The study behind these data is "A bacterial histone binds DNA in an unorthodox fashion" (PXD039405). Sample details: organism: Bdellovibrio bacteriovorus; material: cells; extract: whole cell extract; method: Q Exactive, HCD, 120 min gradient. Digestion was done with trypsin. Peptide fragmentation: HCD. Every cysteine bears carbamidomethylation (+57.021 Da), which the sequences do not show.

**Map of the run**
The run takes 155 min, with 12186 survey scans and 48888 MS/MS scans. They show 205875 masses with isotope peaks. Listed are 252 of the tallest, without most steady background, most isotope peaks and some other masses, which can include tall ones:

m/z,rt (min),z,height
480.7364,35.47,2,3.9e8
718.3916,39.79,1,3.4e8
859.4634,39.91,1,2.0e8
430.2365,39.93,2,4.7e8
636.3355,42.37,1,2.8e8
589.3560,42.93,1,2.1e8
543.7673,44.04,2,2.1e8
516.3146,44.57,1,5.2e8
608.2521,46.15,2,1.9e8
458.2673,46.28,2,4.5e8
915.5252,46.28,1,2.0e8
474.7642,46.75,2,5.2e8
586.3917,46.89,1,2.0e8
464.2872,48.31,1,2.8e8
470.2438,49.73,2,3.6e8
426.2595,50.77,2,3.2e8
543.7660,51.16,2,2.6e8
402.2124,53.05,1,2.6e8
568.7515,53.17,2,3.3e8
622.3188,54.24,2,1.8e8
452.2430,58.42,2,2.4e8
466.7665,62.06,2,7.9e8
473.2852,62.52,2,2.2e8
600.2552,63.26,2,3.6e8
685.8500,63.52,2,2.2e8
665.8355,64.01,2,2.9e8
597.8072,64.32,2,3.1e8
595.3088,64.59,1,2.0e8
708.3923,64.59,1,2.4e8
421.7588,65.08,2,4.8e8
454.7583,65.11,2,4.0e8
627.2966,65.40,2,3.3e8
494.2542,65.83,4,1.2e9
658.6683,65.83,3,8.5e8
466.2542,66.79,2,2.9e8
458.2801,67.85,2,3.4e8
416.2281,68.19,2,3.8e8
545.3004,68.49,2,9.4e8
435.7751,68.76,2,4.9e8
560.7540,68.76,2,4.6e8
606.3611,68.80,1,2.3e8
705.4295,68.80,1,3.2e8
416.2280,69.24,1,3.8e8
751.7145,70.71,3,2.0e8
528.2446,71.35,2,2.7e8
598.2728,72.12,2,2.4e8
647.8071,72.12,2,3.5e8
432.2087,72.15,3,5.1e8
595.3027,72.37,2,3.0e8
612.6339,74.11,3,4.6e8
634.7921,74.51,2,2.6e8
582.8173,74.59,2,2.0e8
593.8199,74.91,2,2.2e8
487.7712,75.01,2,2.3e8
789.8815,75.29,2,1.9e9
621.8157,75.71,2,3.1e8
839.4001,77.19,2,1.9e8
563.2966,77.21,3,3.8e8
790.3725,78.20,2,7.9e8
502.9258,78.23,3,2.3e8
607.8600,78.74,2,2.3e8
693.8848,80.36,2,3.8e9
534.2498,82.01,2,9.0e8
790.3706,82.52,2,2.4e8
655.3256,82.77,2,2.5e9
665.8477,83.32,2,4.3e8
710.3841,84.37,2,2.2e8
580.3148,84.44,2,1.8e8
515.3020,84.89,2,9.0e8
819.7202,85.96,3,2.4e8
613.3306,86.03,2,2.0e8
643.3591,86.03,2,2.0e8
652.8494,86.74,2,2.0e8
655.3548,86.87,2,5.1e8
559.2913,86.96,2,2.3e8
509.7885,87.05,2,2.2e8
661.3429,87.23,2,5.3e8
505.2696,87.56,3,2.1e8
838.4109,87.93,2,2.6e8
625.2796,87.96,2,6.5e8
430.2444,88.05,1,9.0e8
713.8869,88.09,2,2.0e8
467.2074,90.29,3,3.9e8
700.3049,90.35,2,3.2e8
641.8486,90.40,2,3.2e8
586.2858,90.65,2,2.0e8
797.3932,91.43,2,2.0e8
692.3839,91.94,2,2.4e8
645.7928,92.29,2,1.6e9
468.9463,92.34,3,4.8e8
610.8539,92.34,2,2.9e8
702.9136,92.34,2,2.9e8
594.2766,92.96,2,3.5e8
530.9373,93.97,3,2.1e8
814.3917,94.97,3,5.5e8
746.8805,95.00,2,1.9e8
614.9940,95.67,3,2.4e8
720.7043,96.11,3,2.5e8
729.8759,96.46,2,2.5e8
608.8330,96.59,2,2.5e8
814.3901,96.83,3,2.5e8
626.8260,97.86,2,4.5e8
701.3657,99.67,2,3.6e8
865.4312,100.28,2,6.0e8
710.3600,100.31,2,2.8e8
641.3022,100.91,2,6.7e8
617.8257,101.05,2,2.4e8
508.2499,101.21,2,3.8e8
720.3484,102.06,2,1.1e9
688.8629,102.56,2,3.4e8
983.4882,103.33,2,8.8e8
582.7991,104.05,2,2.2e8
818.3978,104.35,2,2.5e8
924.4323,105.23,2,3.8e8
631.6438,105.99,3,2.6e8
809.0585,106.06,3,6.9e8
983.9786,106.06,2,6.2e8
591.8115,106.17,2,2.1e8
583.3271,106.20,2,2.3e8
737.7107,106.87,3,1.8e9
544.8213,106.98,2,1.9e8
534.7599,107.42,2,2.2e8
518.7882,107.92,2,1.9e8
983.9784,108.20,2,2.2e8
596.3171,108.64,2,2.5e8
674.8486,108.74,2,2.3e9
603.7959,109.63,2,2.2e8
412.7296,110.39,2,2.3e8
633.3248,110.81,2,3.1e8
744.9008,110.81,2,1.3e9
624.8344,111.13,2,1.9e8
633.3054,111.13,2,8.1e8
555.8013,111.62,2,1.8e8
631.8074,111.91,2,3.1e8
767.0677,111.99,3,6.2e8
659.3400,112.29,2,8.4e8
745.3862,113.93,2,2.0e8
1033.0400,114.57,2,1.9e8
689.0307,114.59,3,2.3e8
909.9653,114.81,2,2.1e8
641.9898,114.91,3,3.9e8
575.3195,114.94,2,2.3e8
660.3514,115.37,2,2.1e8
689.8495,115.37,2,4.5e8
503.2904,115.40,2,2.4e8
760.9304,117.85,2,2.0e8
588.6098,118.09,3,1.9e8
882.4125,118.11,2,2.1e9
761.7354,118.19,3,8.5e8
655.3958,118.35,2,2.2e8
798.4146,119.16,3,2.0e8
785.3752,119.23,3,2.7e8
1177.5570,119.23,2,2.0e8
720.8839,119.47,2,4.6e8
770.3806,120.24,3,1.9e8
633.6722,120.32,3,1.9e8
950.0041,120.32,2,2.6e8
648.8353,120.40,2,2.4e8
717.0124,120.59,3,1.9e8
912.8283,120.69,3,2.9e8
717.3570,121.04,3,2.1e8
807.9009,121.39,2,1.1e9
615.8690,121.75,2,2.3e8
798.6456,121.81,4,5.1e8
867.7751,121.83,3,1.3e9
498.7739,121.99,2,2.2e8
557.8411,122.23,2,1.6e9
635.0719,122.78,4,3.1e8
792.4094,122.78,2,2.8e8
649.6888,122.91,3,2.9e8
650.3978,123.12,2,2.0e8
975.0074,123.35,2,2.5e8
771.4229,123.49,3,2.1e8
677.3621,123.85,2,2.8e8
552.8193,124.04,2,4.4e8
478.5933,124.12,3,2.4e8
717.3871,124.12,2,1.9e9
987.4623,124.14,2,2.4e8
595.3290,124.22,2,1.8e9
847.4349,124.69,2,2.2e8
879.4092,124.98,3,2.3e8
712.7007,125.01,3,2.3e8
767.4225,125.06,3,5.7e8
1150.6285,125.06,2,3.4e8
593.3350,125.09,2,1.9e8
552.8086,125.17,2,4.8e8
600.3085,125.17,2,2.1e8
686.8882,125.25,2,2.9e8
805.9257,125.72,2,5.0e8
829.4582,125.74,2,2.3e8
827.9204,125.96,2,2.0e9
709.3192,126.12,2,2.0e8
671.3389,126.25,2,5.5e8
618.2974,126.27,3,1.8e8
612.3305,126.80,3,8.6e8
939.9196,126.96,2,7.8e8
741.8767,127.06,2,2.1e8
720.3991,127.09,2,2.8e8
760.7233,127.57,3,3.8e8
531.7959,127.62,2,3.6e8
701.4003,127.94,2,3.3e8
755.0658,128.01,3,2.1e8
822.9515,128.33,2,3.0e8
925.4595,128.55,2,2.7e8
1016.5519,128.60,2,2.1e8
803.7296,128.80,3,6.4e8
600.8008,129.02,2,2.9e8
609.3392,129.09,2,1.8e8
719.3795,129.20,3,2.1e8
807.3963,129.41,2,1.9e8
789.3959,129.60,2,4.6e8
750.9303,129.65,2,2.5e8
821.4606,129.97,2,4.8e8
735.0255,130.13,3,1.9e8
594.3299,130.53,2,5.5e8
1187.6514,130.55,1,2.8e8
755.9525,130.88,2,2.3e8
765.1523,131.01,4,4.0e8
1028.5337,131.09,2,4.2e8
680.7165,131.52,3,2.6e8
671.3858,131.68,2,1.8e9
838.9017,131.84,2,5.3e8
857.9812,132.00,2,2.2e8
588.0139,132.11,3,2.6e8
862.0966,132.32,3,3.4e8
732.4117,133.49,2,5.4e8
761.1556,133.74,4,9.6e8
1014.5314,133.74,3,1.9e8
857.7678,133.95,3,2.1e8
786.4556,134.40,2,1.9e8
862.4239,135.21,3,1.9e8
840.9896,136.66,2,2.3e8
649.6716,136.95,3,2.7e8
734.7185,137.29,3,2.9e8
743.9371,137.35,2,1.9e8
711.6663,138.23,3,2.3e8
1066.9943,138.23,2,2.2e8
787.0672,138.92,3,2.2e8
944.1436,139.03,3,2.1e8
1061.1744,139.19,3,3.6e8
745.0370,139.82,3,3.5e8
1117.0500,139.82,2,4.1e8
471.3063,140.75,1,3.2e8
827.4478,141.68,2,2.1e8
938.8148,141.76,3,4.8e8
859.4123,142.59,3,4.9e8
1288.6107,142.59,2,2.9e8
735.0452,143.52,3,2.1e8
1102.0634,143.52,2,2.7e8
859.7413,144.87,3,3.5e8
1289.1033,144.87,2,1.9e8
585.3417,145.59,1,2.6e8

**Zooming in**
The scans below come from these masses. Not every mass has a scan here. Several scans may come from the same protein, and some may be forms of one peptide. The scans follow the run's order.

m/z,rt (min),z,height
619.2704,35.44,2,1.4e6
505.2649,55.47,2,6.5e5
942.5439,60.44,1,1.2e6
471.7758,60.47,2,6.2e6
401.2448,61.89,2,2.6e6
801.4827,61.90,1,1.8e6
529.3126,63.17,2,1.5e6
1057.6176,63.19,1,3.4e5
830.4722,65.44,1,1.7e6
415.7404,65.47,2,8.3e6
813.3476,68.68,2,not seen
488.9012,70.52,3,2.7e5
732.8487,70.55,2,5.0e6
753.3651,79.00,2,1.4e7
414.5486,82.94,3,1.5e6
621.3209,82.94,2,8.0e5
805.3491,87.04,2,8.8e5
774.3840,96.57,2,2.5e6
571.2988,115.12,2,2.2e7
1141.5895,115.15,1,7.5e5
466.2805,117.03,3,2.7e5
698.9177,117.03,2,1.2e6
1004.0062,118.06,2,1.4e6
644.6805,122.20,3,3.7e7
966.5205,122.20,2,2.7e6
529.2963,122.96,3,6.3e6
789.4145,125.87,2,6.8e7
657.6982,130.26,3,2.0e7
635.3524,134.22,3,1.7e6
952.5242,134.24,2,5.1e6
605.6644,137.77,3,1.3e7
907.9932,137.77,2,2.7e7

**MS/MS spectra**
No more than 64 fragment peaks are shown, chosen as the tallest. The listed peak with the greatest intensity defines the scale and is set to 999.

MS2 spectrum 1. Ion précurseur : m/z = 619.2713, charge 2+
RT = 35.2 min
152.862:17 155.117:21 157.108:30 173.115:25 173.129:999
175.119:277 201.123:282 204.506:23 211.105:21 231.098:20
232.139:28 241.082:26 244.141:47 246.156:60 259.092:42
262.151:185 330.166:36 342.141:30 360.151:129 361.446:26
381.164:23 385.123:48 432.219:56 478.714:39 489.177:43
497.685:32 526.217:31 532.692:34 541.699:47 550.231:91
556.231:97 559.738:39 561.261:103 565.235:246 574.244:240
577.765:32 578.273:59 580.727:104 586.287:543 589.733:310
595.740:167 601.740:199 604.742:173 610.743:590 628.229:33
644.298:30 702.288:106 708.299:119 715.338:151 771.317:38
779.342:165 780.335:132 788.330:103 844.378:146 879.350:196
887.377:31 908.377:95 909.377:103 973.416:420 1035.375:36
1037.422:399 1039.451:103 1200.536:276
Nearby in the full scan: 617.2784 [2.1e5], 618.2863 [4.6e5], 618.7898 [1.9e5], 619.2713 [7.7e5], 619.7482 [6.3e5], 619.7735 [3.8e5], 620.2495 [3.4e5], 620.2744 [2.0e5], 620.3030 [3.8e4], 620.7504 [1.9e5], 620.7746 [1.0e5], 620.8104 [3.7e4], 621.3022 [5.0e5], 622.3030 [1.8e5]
Possible peptides:
* TVEEAM[Oxidation]EQER, firm, 99%
Protein: Valine--tRNA ligase (valS, Q6MQK8)
Ions assigned: y1-H2O (157.108), a2 (173.129), y1 (175.119), b2 (201.123), b3 (330.166), y6-H2O++ (381.164), y3 (432.219), y9-H2O++ (559.738), y4 (561.261), y5-CH4SO (644.298), y5 (708.299), y6-CH4SO (715.338), y6 (779.342), y7-CH4SO (844.378), y7 (908.377), y7 isotope (909.377), y8-CH4SO (973.416), y8 (1037.422)

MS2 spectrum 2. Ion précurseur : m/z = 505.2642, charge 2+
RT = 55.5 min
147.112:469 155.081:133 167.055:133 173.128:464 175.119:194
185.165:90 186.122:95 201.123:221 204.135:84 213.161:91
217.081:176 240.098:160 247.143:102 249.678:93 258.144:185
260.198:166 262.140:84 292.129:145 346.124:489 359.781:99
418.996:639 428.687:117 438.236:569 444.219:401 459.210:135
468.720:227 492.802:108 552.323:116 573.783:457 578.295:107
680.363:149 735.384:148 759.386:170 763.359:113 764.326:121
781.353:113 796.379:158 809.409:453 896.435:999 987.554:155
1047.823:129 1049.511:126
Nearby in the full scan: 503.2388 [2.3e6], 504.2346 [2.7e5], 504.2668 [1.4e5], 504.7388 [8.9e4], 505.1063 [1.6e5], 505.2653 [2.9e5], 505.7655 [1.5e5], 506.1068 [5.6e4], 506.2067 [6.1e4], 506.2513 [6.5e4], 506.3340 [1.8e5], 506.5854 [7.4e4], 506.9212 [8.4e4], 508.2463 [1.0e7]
Possible peptides:
* ISEEIYQK, firm, 99%
Protein: Valine--tRNA ligase (valS, Q6MQK8)
Ions assigned: y1 (147.112), a2 (173.128), b2 (201.123), y2-NH3 (258.144), int(SEE) (346.124), y3 (438.236), b4 (459.210), y5 (680.363), y6 (809.409), y7 (896.435)

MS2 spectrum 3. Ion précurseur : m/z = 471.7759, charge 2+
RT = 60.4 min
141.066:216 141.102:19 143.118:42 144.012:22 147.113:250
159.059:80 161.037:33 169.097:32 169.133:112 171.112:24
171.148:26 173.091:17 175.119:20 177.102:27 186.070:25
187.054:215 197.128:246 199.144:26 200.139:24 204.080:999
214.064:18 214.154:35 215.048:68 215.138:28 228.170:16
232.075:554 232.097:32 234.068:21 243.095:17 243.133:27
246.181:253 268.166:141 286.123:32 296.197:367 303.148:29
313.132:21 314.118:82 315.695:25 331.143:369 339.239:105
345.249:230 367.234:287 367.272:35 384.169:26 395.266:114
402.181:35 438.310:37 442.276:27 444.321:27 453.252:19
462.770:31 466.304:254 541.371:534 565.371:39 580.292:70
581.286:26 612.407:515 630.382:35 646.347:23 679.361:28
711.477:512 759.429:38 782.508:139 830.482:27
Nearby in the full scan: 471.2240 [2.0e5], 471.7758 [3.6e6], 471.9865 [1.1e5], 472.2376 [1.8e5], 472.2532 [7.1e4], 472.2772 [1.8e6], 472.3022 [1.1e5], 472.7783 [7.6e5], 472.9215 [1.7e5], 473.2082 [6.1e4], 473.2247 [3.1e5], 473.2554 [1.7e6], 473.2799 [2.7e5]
Possible peptides:
* CAVAPVVVK, firm, 99%
Protein: Valine--tRNA ligase (valS, Q6MQK8)
Ions assigned: int(AP-CO) (141.102), int(AV-CO) (143.118), y1 (147.113), int(AP) (169.097), int(PV-CO) (169.133), int(AV) (171.112), int(VV-CO) (171.148), int(PV) (197.128), int(VV) (199.144), a2 (204.080), b2-H2O (214.064), y2-H2O (228.170), b2 (232.075), y2 (246.181), int(VAP) (268.166), int(PVV) (296.197), a3 (303.148), b3-H2O (313.132), b3 (331.143), y3 (345.249), int(VAPV) (367.234), b4-H2O (384.169), int(PVVV) (395.266), b4 (402.181), y4 (444.321), precursor-H2O++ (462.770), y5 (541.371), b6-H2O (580.292), y6 (612.407), b7-H2O (679.361), y7 (711.477), y8 (782.508)

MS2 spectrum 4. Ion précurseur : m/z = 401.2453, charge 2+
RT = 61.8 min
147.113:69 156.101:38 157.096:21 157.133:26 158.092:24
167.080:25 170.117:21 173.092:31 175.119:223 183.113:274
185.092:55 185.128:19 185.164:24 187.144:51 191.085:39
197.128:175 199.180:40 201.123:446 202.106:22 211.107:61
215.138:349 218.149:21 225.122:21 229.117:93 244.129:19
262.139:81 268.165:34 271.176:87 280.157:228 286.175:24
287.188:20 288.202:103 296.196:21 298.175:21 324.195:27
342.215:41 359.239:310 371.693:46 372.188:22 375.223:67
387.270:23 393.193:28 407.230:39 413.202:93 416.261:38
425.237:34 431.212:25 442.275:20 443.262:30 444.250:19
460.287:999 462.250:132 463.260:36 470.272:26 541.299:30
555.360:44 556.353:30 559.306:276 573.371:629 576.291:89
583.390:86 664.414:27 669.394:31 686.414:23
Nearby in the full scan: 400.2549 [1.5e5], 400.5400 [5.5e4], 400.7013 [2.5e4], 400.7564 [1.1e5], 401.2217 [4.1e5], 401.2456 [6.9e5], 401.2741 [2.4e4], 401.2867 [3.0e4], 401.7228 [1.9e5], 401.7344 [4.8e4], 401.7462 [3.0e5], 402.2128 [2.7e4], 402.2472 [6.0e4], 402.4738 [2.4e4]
Possible peptides:
* EVITAIR, firm, 99%
Protein: Valine--tRNA ligase (valS, Q6MQK8)
Ions assigned: int(AI-CO) (157.133), y1-NH3 (158.092), int(TA) (173.092), y1 (175.119), int(AI) (185.128), int(IT-CO) (187.144), int(IT-H2O) (197.128), a2 (201.123), b2-H2O (211.107), int(IT) (215.138), b2 (229.117), int(ITA-H2O) (268.165), y2-NH3 (271.176), int(ITA) (286.175), y5++ (287.188), y2 (288.202), b3-H2O (324.195), y3-NH3 (342.215), y3 (359.239), b4-H2O (425.237), y4-H2O (442.275), y4-NH3 (443.262), y4 (460.287), y5-H2O (555.360), y5 (573.371)

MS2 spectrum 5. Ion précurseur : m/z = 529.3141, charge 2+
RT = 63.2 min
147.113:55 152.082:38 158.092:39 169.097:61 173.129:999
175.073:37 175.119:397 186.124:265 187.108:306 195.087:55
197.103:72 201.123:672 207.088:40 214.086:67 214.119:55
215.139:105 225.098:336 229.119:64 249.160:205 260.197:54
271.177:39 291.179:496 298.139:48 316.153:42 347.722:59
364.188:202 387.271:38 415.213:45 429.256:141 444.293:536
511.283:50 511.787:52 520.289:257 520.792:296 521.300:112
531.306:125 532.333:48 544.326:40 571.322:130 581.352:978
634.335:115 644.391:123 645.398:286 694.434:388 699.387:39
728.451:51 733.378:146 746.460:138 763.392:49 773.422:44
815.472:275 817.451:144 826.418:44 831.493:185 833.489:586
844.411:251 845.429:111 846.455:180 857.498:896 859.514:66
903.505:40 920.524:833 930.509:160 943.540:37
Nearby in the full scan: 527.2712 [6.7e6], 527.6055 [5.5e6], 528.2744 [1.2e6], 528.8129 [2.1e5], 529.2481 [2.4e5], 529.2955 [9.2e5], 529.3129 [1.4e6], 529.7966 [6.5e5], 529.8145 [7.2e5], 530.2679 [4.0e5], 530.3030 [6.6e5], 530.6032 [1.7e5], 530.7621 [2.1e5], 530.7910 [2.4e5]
Possible peptides:
* TVYIHGLVR, firm, 98%
Protein: Valine--tRNA ligase (valS, Q6MQK8)
Ions assigned: y1-NH3 (158.092), a2 (173.129), y1 (175.119), int(HG) (195.087), b2 (201.123), y5++ (291.179), y6++ (347.722), b3 (364.188), y3 (387.271), y7++ (429.256), y4 (444.293), precursor-NH3++ (520.792), y5 (581.352), y6 (694.434), y7 (857.498)

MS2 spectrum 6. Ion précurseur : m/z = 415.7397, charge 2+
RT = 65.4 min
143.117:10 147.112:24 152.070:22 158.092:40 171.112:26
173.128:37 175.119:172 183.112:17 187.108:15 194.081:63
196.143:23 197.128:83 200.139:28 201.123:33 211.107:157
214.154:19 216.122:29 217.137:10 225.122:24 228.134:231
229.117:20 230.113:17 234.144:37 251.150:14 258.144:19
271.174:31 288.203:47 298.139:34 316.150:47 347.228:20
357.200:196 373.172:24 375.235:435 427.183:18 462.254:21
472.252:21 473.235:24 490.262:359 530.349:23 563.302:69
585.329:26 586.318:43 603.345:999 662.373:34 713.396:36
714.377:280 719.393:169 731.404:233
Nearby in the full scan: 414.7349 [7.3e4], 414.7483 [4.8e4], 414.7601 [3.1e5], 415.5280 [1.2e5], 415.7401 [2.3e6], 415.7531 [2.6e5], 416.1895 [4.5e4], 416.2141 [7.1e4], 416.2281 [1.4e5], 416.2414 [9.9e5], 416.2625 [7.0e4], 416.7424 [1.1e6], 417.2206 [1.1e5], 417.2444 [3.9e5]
Possible peptides:
* VQLDSLR, firm, 99%
Protein: Valine--tRNA ligase (valS, Q6MQK8)
Ions assigned: y1-NH3 (158.092), int(SL-CO) (173.128), y1 (175.119), int(SL-H2O) (183.112), a2 (200.139), int(SL) (201.123), b2-NH3 (211.107), b2 (228.134), int(LD) (229.117), y2-NH3 (271.174), y2 (288.203), int(LDS-H2O) (298.139), int(LDS) (316.150), y6-H2O++ (357.200), y3 (375.235), y4-H2O (472.252), y4-NH3 (473.235), y4 (490.262), y5-NH3 (586.318), y5 (603.345), y6-H2O (713.396), y6-NH3 (714.377), y6 (731.404)

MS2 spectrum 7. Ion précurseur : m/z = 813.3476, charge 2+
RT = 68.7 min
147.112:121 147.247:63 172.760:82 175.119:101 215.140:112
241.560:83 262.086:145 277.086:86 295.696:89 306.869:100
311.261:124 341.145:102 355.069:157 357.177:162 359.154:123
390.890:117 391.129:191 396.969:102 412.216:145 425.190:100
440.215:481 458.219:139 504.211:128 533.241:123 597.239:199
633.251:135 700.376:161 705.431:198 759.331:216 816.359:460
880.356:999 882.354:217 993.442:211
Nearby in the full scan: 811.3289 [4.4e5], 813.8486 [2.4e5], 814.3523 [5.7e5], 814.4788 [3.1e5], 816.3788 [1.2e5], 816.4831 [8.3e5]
Possible peptides:
* LENM[Oxidation]EIGPEGDM[Oxidation]MK, tentative, 50%
* LENM[Oxidation]EIGPEGDMM[Oxidation]K, tentative, 45%
Too few site-determining ions to place the modification firmly.
Protein: Valine--tRNA ligase (valS, Q6MQK8)
Ions assigned (top candidate): y1 (147.112), a2 (215.140), int(GPEG) (341.145), b3 (357.177), int(ENM[Oxidation]) (391.129), y3 (425.190), b4-CH4SO (440.215), b4 (504.211), y5-CH4SO (533.241), y5 (597.239), b5 (633.251), y7-CH4SO (759.331), y8-CH4SO (816.359), y8 (880.356), y9 (993.442)

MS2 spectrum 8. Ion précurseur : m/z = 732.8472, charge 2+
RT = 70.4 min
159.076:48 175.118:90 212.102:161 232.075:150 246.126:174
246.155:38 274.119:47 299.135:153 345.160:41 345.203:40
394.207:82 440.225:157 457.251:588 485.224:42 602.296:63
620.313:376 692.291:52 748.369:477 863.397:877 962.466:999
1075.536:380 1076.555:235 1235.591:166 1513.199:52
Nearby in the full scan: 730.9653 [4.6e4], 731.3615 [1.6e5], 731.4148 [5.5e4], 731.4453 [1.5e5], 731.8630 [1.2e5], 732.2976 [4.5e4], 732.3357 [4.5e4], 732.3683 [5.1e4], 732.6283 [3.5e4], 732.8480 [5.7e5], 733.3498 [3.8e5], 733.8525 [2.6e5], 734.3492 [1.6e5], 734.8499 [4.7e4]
Possible peptides:
* GTACIVDQYPNAR, firm, 99%
Protein: Valine--tRNA ligase (valS, Q6MQK8)
Ions assigned: b2 (159.076), y1 (175.118), b3-H2O (212.102), int(AC) (232.075), int(CI-CO) (246.126), y2 (246.155), int(CI) (274.119), int(ACI) (345.160), y4-NH3 (440.225), y4 (457.251), b6 (602.296), y5 (620.313), y6 (748.369), y7 (863.397), y8 (962.466), y9 (1075.536), y10 (1235.591)

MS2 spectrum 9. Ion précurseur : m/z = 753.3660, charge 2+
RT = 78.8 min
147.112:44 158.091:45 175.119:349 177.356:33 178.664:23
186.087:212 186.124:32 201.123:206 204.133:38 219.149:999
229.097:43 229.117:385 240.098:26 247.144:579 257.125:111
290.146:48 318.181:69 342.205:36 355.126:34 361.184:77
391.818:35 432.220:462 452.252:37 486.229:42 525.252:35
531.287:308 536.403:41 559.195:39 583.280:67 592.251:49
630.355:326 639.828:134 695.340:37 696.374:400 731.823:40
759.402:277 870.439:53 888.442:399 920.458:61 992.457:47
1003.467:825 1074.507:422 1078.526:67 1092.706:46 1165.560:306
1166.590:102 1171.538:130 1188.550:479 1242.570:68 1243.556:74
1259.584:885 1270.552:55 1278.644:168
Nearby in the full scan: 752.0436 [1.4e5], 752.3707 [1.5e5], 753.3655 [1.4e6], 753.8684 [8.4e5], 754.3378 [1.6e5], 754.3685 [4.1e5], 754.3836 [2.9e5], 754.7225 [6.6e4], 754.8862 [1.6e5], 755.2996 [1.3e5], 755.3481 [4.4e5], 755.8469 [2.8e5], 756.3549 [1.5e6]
Possible peptides:
* FVANADEEVVAADR, firm, 99%
Protein: Valine--tRNA ligase (valS, Q6MQK8)
Ions assigned: y1-NH3 (158.091), y1 (175.119), int(AN) (186.087), a2 (219.149), b2 (247.144), int(ANA) (257.125), y2 (290.146), b3 (318.181), y3 (361.184), b4 (432.220), b5-NH3 (486.229), y5 (531.287), y6 (630.355), y7 (759.402), y8 (888.442), y9 (1003.467), b10 (1074.507), y11 (1188.550), y12 (1259.584)
Further peaks fit a co-eluting peptide: VEISSASHPFFTGK [z=2] - y1 (147.112), y2 (204.133), b2 (229.117), b3 (342.205), y4 (452.252), y6 (696.374), y8 (920.458), y10 (1078.526), y11 (1165.560), y12 (1278.644)

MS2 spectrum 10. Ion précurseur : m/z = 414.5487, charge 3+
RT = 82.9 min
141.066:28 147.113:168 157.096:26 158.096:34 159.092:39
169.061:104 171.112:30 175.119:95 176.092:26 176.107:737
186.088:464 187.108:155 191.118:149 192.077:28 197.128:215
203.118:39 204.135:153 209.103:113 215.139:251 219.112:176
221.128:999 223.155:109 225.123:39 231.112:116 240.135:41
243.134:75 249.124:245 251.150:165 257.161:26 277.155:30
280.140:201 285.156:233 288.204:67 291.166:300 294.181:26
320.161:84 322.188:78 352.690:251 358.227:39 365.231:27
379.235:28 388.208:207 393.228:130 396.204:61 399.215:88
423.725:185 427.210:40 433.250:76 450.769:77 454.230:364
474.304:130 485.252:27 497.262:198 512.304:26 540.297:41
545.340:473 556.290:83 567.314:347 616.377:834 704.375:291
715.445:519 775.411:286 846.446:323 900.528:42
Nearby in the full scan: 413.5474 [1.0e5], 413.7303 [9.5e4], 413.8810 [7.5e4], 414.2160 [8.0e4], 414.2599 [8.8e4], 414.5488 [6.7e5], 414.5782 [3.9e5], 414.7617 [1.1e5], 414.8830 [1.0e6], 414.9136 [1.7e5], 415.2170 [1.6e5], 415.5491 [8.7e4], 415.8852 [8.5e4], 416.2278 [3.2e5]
Possible peptides:
* FTFAAHLYSGK, firm, 99%
Protein: Valine--tRNA ligase (valS, Q6MQK8)
Ions assigned: y1 (147.113), y2-NH3 (187.108), int(FA-CO) (191.118), y2 (204.135), int(AH) (209.103), int(FA) (219.112), a2 (221.128), int(HL-CO) (223.155), b2-H2O (231.112), b2 (249.124), int(HL) (251.150), int(LY) (277.155), int(AAH) (280.140), y3 (291.166), int(TFA) (320.161), int(AHL) (322.188), y6++ (352.690), y7++ (388.208), int(AAHL) (393.228), y8++ (423.725), int(FAAH) (427.210), y4 (454.230), int(AHLY) (485.252), y9++ (497.262), y5 (567.314), y6 (704.375), y7 (775.411), y8 (846.446)

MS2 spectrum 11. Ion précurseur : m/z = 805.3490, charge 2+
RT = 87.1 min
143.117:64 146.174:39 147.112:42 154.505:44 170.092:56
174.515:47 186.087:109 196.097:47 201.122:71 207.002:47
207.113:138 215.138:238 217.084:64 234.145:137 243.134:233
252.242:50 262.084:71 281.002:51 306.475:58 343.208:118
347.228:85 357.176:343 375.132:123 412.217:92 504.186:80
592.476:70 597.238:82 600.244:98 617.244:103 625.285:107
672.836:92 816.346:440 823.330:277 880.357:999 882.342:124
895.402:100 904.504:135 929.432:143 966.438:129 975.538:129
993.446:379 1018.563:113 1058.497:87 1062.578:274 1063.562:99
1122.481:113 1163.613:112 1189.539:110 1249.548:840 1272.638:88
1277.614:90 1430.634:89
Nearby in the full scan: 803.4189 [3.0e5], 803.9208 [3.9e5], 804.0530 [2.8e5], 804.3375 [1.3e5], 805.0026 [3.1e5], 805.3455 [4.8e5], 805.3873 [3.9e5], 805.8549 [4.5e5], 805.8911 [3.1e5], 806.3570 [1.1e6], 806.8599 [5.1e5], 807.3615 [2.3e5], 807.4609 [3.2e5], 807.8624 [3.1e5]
Possible peptides:
* LENMEIGPEGDM[Oxidation]MK, tentative, 50%
* LENMEIGPEGDMM[Oxidation]K, tentative, 45%
Too few site-determining ions to place the modification firmly.
Protein: Valine--tRNA ligase (valS, Q6MQK8)
Ions assigned (top candidate): y1 (147.112), a2 (215.138), b2 (243.134), b3 (357.176), int(ENM) (375.132), y5 (597.238), y7 (823.330), y8 (880.357), y9 (993.446), y10 (1122.481)
Further peaks fit a co-eluting peptide: GQM[Oxidation]NTSAETIDVLSK [z=2] - b2 (186.087), y2 (234.145), y3 (347.228), y8 (904.504), y9 (975.538), y11 (1163.613)

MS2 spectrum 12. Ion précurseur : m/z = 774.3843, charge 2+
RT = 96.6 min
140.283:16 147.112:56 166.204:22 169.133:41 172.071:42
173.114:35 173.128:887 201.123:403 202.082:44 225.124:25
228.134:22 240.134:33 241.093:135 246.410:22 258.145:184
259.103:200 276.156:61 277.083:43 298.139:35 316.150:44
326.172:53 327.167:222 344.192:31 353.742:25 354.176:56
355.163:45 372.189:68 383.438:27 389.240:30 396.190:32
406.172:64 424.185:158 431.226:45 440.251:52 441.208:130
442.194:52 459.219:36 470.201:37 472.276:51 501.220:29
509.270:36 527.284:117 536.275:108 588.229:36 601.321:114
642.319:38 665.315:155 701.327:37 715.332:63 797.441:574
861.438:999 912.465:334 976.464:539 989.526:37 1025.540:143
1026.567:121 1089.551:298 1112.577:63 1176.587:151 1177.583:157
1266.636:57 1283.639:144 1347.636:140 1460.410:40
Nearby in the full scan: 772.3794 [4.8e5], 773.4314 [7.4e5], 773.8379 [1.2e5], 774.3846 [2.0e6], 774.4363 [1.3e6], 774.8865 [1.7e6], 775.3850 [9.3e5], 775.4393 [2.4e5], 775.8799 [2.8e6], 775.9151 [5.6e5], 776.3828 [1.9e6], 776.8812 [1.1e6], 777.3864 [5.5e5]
Possible peptides:
* SLGNSIDPVEM[Oxidation]IEK, firm, 99%
Protein: Valine--tRNA ligase (valS, Q6MQK8)
Ions assigned: y1 (147.112), int(GN) (172.071), a2 (173.128), b2 (201.123), int(NS) (202.082), b3-H2O (240.134), int(GNS-H2O) (241.093), b3 (258.145), int(GNS) (259.103), y2 (276.156), int(EM[Oxidation]) (277.083), int(SID-H2O) (298.139), int(SID) (316.150), int(IDP) (326.172), a4 (344.192), b4-H2O (354.176), b4-NH3 (355.163), b4 (372.189), y3 (389.240), y7++ (431.226), b5-H2O (441.208), b5-NH3 (442.194), b5 (459.219), y4-CH4SO (472.276), y4 (536.275), y5-CH4SO (601.321), y5 (665.315), int(PVEM[Oxidation]IE) (715.332), y7-CH4SO (797.441), y7 (861.438), y8-CH4SO (912.465), y8 (976.464), y9 (1089.551), y10-CH4SO (1112.577), y10 (1176.587), y10 isotope (1177.583), y12-CH4SO (1283.639), y12 (1347.636)

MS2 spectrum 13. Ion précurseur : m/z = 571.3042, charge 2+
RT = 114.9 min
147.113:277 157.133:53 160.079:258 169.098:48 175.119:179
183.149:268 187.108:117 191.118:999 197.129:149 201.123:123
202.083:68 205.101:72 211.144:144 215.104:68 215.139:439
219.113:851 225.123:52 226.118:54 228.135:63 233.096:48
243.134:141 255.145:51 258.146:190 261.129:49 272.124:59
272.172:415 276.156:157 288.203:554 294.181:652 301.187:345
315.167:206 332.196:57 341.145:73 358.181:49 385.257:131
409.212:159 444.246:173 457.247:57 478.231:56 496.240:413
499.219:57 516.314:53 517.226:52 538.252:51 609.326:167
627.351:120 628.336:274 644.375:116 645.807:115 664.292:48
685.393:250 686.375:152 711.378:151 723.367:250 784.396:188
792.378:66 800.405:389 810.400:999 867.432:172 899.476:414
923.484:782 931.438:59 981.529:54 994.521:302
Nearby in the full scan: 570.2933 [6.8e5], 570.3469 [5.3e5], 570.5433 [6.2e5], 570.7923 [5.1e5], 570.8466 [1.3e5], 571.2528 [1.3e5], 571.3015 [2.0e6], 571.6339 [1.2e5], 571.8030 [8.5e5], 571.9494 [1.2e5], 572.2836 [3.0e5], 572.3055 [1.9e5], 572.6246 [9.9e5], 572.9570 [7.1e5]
Possible peptides:
* FALSNLSDFK, good, 90%
Protein: Valine--tRNA ligase (valS, Q6MQK8)
Ions assigned: y1 (147.113), a2 (191.118), int(LS) (201.123), int(SN) (202.083), b2 (219.113), int(NL) (228.135), y2 (294.181), int(LSN) (315.167), b3 (332.196), y3 (409.212), y4-H2O (478.231), y4 (496.240), y5 (609.326), y6 (723.367), y7 (810.400), y8 (923.484), y9 (994.521)

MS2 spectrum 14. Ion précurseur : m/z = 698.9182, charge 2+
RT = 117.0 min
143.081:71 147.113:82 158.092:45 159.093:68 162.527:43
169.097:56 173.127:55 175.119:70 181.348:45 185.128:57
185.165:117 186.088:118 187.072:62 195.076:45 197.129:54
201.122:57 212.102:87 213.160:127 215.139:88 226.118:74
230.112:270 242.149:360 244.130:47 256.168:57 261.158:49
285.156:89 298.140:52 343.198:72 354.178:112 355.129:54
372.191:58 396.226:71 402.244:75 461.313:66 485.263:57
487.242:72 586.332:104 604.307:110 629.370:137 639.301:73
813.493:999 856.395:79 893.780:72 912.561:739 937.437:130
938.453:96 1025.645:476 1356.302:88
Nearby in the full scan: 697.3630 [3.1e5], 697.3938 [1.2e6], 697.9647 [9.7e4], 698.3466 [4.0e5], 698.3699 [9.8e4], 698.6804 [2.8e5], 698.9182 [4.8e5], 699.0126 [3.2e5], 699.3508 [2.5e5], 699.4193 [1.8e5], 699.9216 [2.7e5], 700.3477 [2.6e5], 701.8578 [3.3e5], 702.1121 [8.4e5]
Possible peptides:
* AATQLVIAQVLNR, firm, 99%
Protein: Valine--tRNA ligase (valS, Q6MQK8)
Ions assigned: b2 (143.081), y1-NH3 (158.092), y1 (175.119), int(IA) (185.128), int(LV-CO) (185.165), int(TQ-H2O) (212.102), int(LV) (213.160), b3-H2O (226.118), int(TQ) (230.112), int(QL) (242.149), b3 (244.130), int(TQL) (343.198), b4-H2O (354.178), b4 (372.191), y3 (402.244), y5 (629.370), y7 (813.493), y8 (912.561), y9 (1025.645)

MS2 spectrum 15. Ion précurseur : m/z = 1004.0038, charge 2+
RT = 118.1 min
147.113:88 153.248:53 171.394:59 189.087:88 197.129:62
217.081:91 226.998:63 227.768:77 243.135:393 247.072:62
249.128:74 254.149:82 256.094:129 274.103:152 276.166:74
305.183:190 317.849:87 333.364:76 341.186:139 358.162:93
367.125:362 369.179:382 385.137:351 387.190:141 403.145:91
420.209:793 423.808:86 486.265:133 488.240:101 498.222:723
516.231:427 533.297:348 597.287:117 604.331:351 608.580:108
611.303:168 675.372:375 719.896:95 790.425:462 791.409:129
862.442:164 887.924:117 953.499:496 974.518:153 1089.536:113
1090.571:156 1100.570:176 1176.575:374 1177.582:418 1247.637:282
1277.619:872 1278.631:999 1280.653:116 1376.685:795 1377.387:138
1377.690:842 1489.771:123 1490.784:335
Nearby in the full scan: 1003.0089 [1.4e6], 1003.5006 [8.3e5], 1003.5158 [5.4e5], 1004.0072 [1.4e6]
Possible peptides: unassigned

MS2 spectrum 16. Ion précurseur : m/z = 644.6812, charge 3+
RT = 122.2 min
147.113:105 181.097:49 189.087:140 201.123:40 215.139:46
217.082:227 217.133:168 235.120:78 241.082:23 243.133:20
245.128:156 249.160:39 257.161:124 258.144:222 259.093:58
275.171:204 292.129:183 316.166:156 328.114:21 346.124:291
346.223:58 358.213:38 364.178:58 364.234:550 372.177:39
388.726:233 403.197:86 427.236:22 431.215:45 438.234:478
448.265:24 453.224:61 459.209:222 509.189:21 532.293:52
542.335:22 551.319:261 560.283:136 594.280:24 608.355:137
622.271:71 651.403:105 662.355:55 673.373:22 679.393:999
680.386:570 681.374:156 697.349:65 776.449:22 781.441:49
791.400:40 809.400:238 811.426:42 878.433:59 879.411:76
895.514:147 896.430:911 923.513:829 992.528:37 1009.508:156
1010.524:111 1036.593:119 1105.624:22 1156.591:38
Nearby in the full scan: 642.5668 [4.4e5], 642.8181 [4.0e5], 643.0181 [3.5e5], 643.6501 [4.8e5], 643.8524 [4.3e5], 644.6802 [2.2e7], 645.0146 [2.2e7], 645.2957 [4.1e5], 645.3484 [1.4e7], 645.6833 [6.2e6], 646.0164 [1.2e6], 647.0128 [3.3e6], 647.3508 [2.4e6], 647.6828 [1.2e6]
Relative to scan 2, the neutral mass is about 922.51 Da heavier. The peaks in common include scan 2's y1, y3, y6 and y7.
Possible peptides:
* LLHPFAPFISEEIYQK, firm, 99%
Protein: Valine--tRNA ligase (valS, Q6MQK8)
Ions assigned: y1 (147.113), int(SE-CO) (189.087), int(IS) (201.123), int(EI-CO) (215.139), int(SE) (217.082), int(PF-CO) (217.133), int(HP) (235.120), int(EE-H2O) (241.082), int(EI) (243.133), int(PF) (245.128), y2-H2O (257.161), y2-NH3 (258.144), int(EE) (259.093), y2 (275.171), int(YQ) (292.129), int(PFA) (316.166), int(SEE-H2O) (328.114), int(SEE) (346.124), b3-H2O (346.223), int(PFI) (358.213), b3 (364.234), int(EEI) (372.177), b7++ (388.726), y3 (438.234), int(HPFA) (453.224), int(ISEE) (459.209), y4 (551.319), int(PFAPF) (560.283), b5 (608.355), y5-H2O (662.355), int(PFAPFI) (673.373), b6 (679.393), b7 (776.449), y6-H2O (791.400), y6 (809.400), y7-H2O (878.433), y7-NH3 (879.411), a8 (895.514), y7 (896.430), b8 (923.513), b9 (1036.593), b10-H2O (1105.624), y9 (1156.591)

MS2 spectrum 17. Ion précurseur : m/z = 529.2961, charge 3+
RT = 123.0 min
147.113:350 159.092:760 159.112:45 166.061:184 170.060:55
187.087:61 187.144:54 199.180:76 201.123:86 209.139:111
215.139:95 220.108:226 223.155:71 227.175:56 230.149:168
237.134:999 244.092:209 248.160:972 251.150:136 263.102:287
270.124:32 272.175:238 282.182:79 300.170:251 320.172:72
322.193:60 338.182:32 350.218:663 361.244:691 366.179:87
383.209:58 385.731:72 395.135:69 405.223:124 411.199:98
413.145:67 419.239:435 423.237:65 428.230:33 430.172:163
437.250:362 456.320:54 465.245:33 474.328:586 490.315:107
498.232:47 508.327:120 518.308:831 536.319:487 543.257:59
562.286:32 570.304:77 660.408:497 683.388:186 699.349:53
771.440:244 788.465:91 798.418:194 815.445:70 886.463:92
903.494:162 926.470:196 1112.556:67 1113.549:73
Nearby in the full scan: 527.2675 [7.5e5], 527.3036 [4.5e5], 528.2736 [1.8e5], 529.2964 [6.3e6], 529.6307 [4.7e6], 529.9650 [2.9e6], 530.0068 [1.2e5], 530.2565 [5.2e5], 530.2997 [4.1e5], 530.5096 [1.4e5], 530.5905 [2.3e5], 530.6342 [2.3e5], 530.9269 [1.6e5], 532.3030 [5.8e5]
Possible peptides:
* VHISVFDQWIITK, firm, 99%
Protein: Valine--tRNA ligase (valS, Q6MQK8)
Ions assigned: y1 (147.113), imm. W (159.092), int(IT-CO) (187.144), int(II-CO) (199.180), int(IS) (201.123), a2 (209.139), int(IT) (215.139), int(HI-CO) (223.155), int(II) (227.175), y2-H2O (230.149), b2 (237.134), int(DQ) (244.092), y2 (248.160), int(HI) (251.150), int(FD) (263.102), int(WI-CO) (272.175), int(WI) (300.170), int(HIS-H2O) (320.172), y5-NH3++ (322.193), int(HIS) (338.182), b3 (350.218), y3 (361.244), y6-H2O++ (385.731), b4-H2O (419.239), int(QWI) (428.230), int(DQW) (430.172), b4 (437.250), y4-H2O (456.320), y4 (474.328), a5 (508.327), b5-H2O (518.308), b5 (536.319), int(DQWI) (543.257), y5 (660.408), b6 (683.388), y6-NH3 (771.440), y6 (788.465), b7 (798.418), y7-NH3 (886.463), y7 (903.494), b8 (926.470), b9 (1112.556)

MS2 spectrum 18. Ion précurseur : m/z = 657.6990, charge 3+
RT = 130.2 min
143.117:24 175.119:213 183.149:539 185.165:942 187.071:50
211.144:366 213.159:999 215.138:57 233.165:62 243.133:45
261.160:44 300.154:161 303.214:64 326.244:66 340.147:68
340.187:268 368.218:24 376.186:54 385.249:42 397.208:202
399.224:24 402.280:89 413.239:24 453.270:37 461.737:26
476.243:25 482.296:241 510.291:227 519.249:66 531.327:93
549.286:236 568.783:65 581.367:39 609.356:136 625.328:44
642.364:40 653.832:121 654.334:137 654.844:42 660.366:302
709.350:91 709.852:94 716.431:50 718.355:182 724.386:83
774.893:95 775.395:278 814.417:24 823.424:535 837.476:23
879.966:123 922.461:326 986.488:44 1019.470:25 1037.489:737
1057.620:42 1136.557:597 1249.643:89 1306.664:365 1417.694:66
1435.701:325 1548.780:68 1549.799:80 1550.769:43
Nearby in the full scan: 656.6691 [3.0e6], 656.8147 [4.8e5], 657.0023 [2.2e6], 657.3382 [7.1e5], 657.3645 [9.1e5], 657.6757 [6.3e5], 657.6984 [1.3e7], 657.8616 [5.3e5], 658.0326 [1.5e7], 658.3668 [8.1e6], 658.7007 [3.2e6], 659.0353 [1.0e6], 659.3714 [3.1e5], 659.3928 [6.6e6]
Possible peptides:
* VIIPLEGLVDFDEEVKR, firm, 99%
Protein: Valine--tRNA ligase (valS, Q6MQK8)
Ions assigned: y1 (175.119), int(IP-CO) (183.149), a2 (185.165), int(EG) (187.071), int(IP) (211.144), b2 (213.159), int(LE-CO) (215.138), int(LE) (243.133), int(LEG) (300.154), y2 (303.214), b3 (326.244), int(PLE) (340.187), int(PLEG) (397.208), int(EGLV) (399.224), y3 (402.280), int(LEGL) (413.239), int(IPLE) (453.270), y7++ (461.737), int(PLEGL) (510.291), y8++ (519.249), y4 (531.327), y14+++ (549.286), y9++ (568.783), int(PLEGLV) (609.356), y10++ (625.328), y11++ (653.832), y11++ isotope (654.334), y5 (660.366), y12-H2O++ (709.350), y12-H2O++ isotope (709.852), y12++ (718.355), y13++ (774.893), y6 (775.395), y14-H2O++ (814.417), y14++ (823.424), y15++ (879.966), y7 (922.461), y8-H2O (1019.470), y8 (1037.489), y9 (1136.557), y10 (1249.643), y11 (1306.664), y12-H2O (1417.694), y12 (1435.701), y13 (1548.780)

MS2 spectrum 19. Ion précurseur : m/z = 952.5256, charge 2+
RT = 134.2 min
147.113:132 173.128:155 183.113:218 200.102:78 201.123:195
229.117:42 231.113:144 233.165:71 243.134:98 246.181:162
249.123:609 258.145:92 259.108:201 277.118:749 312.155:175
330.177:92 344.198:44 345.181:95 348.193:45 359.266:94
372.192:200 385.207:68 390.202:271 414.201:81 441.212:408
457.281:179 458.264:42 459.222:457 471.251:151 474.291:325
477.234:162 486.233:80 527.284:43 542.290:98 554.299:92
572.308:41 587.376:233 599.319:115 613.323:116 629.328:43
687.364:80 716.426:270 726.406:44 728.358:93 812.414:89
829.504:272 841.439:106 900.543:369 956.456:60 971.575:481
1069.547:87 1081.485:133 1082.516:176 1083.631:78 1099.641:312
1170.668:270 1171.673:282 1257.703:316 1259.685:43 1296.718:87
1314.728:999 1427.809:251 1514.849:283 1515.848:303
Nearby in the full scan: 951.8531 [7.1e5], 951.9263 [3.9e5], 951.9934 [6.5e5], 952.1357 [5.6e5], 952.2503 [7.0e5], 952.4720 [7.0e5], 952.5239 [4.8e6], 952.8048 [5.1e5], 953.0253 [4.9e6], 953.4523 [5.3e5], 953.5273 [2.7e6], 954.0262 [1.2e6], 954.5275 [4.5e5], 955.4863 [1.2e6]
Possible peptides:
* EFLSLGSAQAALEIDIVK, firm, 99%
Protein: Valine--tRNA ligase (valS, Q6MQK8)
Ions assigned: y1 (147.113), int(LS-CO) (173.128), int(LS-H2O) (183.113), int(AQ) (200.102), int(LS) (201.123), int(ID) (229.117), int(LE) (243.134), y2 (246.181), a2 (249.123), int(SLG) (258.145), b2-H2O (259.108), b2 (277.118), int(FLS) (348.193), y3 (359.266), b3-H2O (372.192), int(AALE) (385.207), b3 (390.202), b4-H2O (459.222), y4 (474.291), b4 (477.234), b5-H2O (572.308), y5 (587.376), b6-H2O (629.328), y6 (716.426), y7 (829.504), y8 (900.543), y9 (971.575), y10 (1099.641), y11 (1170.668), y11 isotope (1171.673), y12 (1257.703), y13-H2O (1296.718), y13 (1314.728), y14 (1427.809), y15 (1514.849), y15 isotope (1515.848)

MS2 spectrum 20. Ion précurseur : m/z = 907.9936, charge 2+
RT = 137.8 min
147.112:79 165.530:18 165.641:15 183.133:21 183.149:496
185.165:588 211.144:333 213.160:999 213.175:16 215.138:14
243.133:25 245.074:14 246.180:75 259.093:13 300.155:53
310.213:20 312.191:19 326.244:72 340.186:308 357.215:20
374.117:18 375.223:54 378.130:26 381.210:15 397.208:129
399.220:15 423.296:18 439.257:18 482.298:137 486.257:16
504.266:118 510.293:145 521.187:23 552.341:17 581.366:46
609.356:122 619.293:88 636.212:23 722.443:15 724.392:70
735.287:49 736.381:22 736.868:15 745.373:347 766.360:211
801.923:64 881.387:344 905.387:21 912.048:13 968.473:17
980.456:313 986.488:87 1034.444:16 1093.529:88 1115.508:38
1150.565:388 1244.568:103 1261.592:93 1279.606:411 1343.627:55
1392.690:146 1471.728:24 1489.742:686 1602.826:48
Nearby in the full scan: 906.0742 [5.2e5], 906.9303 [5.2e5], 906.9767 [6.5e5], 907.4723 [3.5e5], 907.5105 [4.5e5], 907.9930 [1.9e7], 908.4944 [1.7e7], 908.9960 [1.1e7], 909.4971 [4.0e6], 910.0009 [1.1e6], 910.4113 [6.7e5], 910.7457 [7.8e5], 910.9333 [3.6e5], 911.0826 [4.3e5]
Compared with scan 18, this peptide measures about 156.10 Da lighter. Shared peaks include that scan's b2 and b3. Shifted by that mass: that scan's y2 to 147.112 (y1 here), y3 to 246.180 (y2 here), y4 to 375.223 (y3 here), y5 to 504.266 (y4 here), y6 to 619.293 (y5 here).
Possible peptides:
* VIIPLEGLVDFDEEVK, firm, 99%
Protein: Valine--tRNA ligase (valS, Q6MQK8)
Ions assigned: y1 (147.112), int(IP-CO) (183.149), a2 (185.165), int(IP) (211.144), b2 (213.160), int(LE-CO) (215.138), int(LE) (243.133), int(DE) (245.074), y2 (246.180), int(EE) (259.093), int(LEG) (300.155), b3 (326.244), int(PLE) (340.186), y3-H2O (357.215), int(DEE) (374.117), y3 (375.223), int(DFD) (378.130), int(PLEG) (397.208), b4 (423.296), y4-H2O (486.257), y4 (504.266), int(PLEGL) (510.293), int(FDEE) (521.187), int(PLEGLV) (609.356), y5 (619.293), b7 (722.443), y13-NH3++ (736.868), y13++ (745.373), y6 (766.360), y14++ (801.923), y7 (881.387), y8 (980.456), y10 (1150.565), y11-H2O (1261.592), y11 (1279.606), y12 (1392.690), y13-H2O (1471.728), y13 (1489.742), y14 (1602.826)

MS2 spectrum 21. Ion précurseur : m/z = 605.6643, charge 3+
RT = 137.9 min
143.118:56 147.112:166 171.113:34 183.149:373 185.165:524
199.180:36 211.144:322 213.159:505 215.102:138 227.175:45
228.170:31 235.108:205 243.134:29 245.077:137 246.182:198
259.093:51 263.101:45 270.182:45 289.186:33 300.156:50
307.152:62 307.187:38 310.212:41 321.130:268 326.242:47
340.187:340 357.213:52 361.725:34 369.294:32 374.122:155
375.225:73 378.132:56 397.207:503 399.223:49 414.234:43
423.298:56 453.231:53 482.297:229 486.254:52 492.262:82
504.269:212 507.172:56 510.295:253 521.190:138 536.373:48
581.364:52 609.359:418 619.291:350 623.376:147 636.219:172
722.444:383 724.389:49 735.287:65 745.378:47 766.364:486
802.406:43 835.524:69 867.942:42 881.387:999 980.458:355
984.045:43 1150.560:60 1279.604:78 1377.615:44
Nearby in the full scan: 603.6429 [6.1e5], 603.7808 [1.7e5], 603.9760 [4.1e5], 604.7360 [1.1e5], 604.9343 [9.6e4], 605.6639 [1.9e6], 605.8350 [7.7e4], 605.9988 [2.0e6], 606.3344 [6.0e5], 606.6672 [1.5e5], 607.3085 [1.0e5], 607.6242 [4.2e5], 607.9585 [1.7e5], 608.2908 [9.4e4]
The same neutral mass as scan 20, in a different charge state and at about the same time. Shared peaks include that scan's y4, y5, y6, y7, y8, y10, y11 and y13++.
Possible peptides:
* VIIPLEGLVDFDEEVK, firm, 99%
Protein: Valine--tRNA ligase (valS, Q6MQK8)
Ions assigned: int(GL-CO) (143.118), y1 (147.112), int(GL) (171.113), int(IP-CO) (183.149), a2 (185.165), int(II-CO) (199.180), int(IP) (211.144), b2 (213.159), int(VD) (215.102), int(II) (227.175), y2-H2O (228.170), int(DF-CO) (235.108), int(LE) (243.134), int(DE) (245.077), y2 (246.182), int(EE) (259.093), int(DF) (263.101), int(GLV) (270.182), int(LEG) (300.156), b3 (326.242), int(PLE) (340.187), y3-H2O (357.213), int(DEE) (374.122), y3 (375.225), int(DFD) (378.132), int(PLEG) (397.207), int(EGLV) (399.223), b4 (423.298), y4-H2O (486.254), y4 (504.269), int(DFDE) (507.172), int(PLEGL) (510.295), int(FDEE) (521.190), b5 (536.373), int(PLEGLV) (609.359), y5 (619.291), b7 (722.444), y13++ (745.378), y6 (766.364), b8 (835.524), y7 (881.387), y8 (980.458), y10 (1150.560), y11 (1279.604)

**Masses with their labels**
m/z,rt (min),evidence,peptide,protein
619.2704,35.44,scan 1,TVEEAM[Oxidation]EQER,valS
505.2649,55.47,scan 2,ISEEIYQK,valS
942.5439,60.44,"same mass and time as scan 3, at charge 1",CAVAPVVVK,valS
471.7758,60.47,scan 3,CAVAPVVVK,valS
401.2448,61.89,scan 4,EVITAIR,valS
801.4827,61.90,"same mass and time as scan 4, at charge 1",EVITAIR,valS
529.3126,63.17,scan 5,TVYIHGLVR,valS
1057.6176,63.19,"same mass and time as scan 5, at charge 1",TVYIHGLVR,valS
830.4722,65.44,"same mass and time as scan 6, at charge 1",VQLDSLR,valS
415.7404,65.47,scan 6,VQLDSLR,valS
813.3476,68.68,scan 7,LENM[Oxidation]EIGPEGDM[Oxidation]MK (site uncertain),valS
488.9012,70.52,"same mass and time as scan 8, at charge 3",GTACIVDQYPNAR,valS
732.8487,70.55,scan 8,GTACIVDQYPNAR,valS
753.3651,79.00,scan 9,FVANADEEVVAADR,valS
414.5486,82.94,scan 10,FTFAAHLYSGK,valS
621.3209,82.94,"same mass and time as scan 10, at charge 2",FTFAAHLYSGK,valS
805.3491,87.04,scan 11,LENMEIGPEGDM[Oxidation]MK (site uncertain),valS
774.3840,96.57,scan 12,SLGNSIDPVEM[Oxidation]IEK,valS
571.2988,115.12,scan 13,FALSNLSDFK,valS
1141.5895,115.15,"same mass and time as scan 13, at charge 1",FALSNLSDFK,valS
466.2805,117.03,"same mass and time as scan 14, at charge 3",AATQLVIAQVLNR,valS
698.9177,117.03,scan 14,AATQLVIAQVLNR,valS
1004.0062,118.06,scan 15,unassigned,-
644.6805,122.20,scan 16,LLHPFAPFISEEIYQK,valS
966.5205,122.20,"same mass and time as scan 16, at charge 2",LLHPFAPFISEEIYQK,valS
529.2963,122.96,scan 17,VHISVFDQWIITK,valS
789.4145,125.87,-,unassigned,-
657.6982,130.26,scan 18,VIIPLEGLVDFDEEVKR,valS
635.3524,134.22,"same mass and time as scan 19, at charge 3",EFLSLGSAQAALEIDIVK,valS
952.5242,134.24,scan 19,EFLSLGSAQAALEIDIVK,valS
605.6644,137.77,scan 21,VIIPLEGLVDFDEEVK,valS
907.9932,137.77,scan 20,VIIPLEGLVDFDEEVK,valS

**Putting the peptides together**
- Scans 1, 2, 3, 4, 5, 6, 7, 8, 9, 10, 11, 12, 13, 14, 16, 17, 18, 19, 20 and 21: 18 peptides of Valine--tRNA ligase (valS, Q6MQK8). These scans cover residues 513-521, 531-544, 552-562, 587-596, 609-621, 628-637, 674-686, 690-705, 710-722, 726-750, 792-814, 820-836, 860-873 and 881-887 of its 894 residues.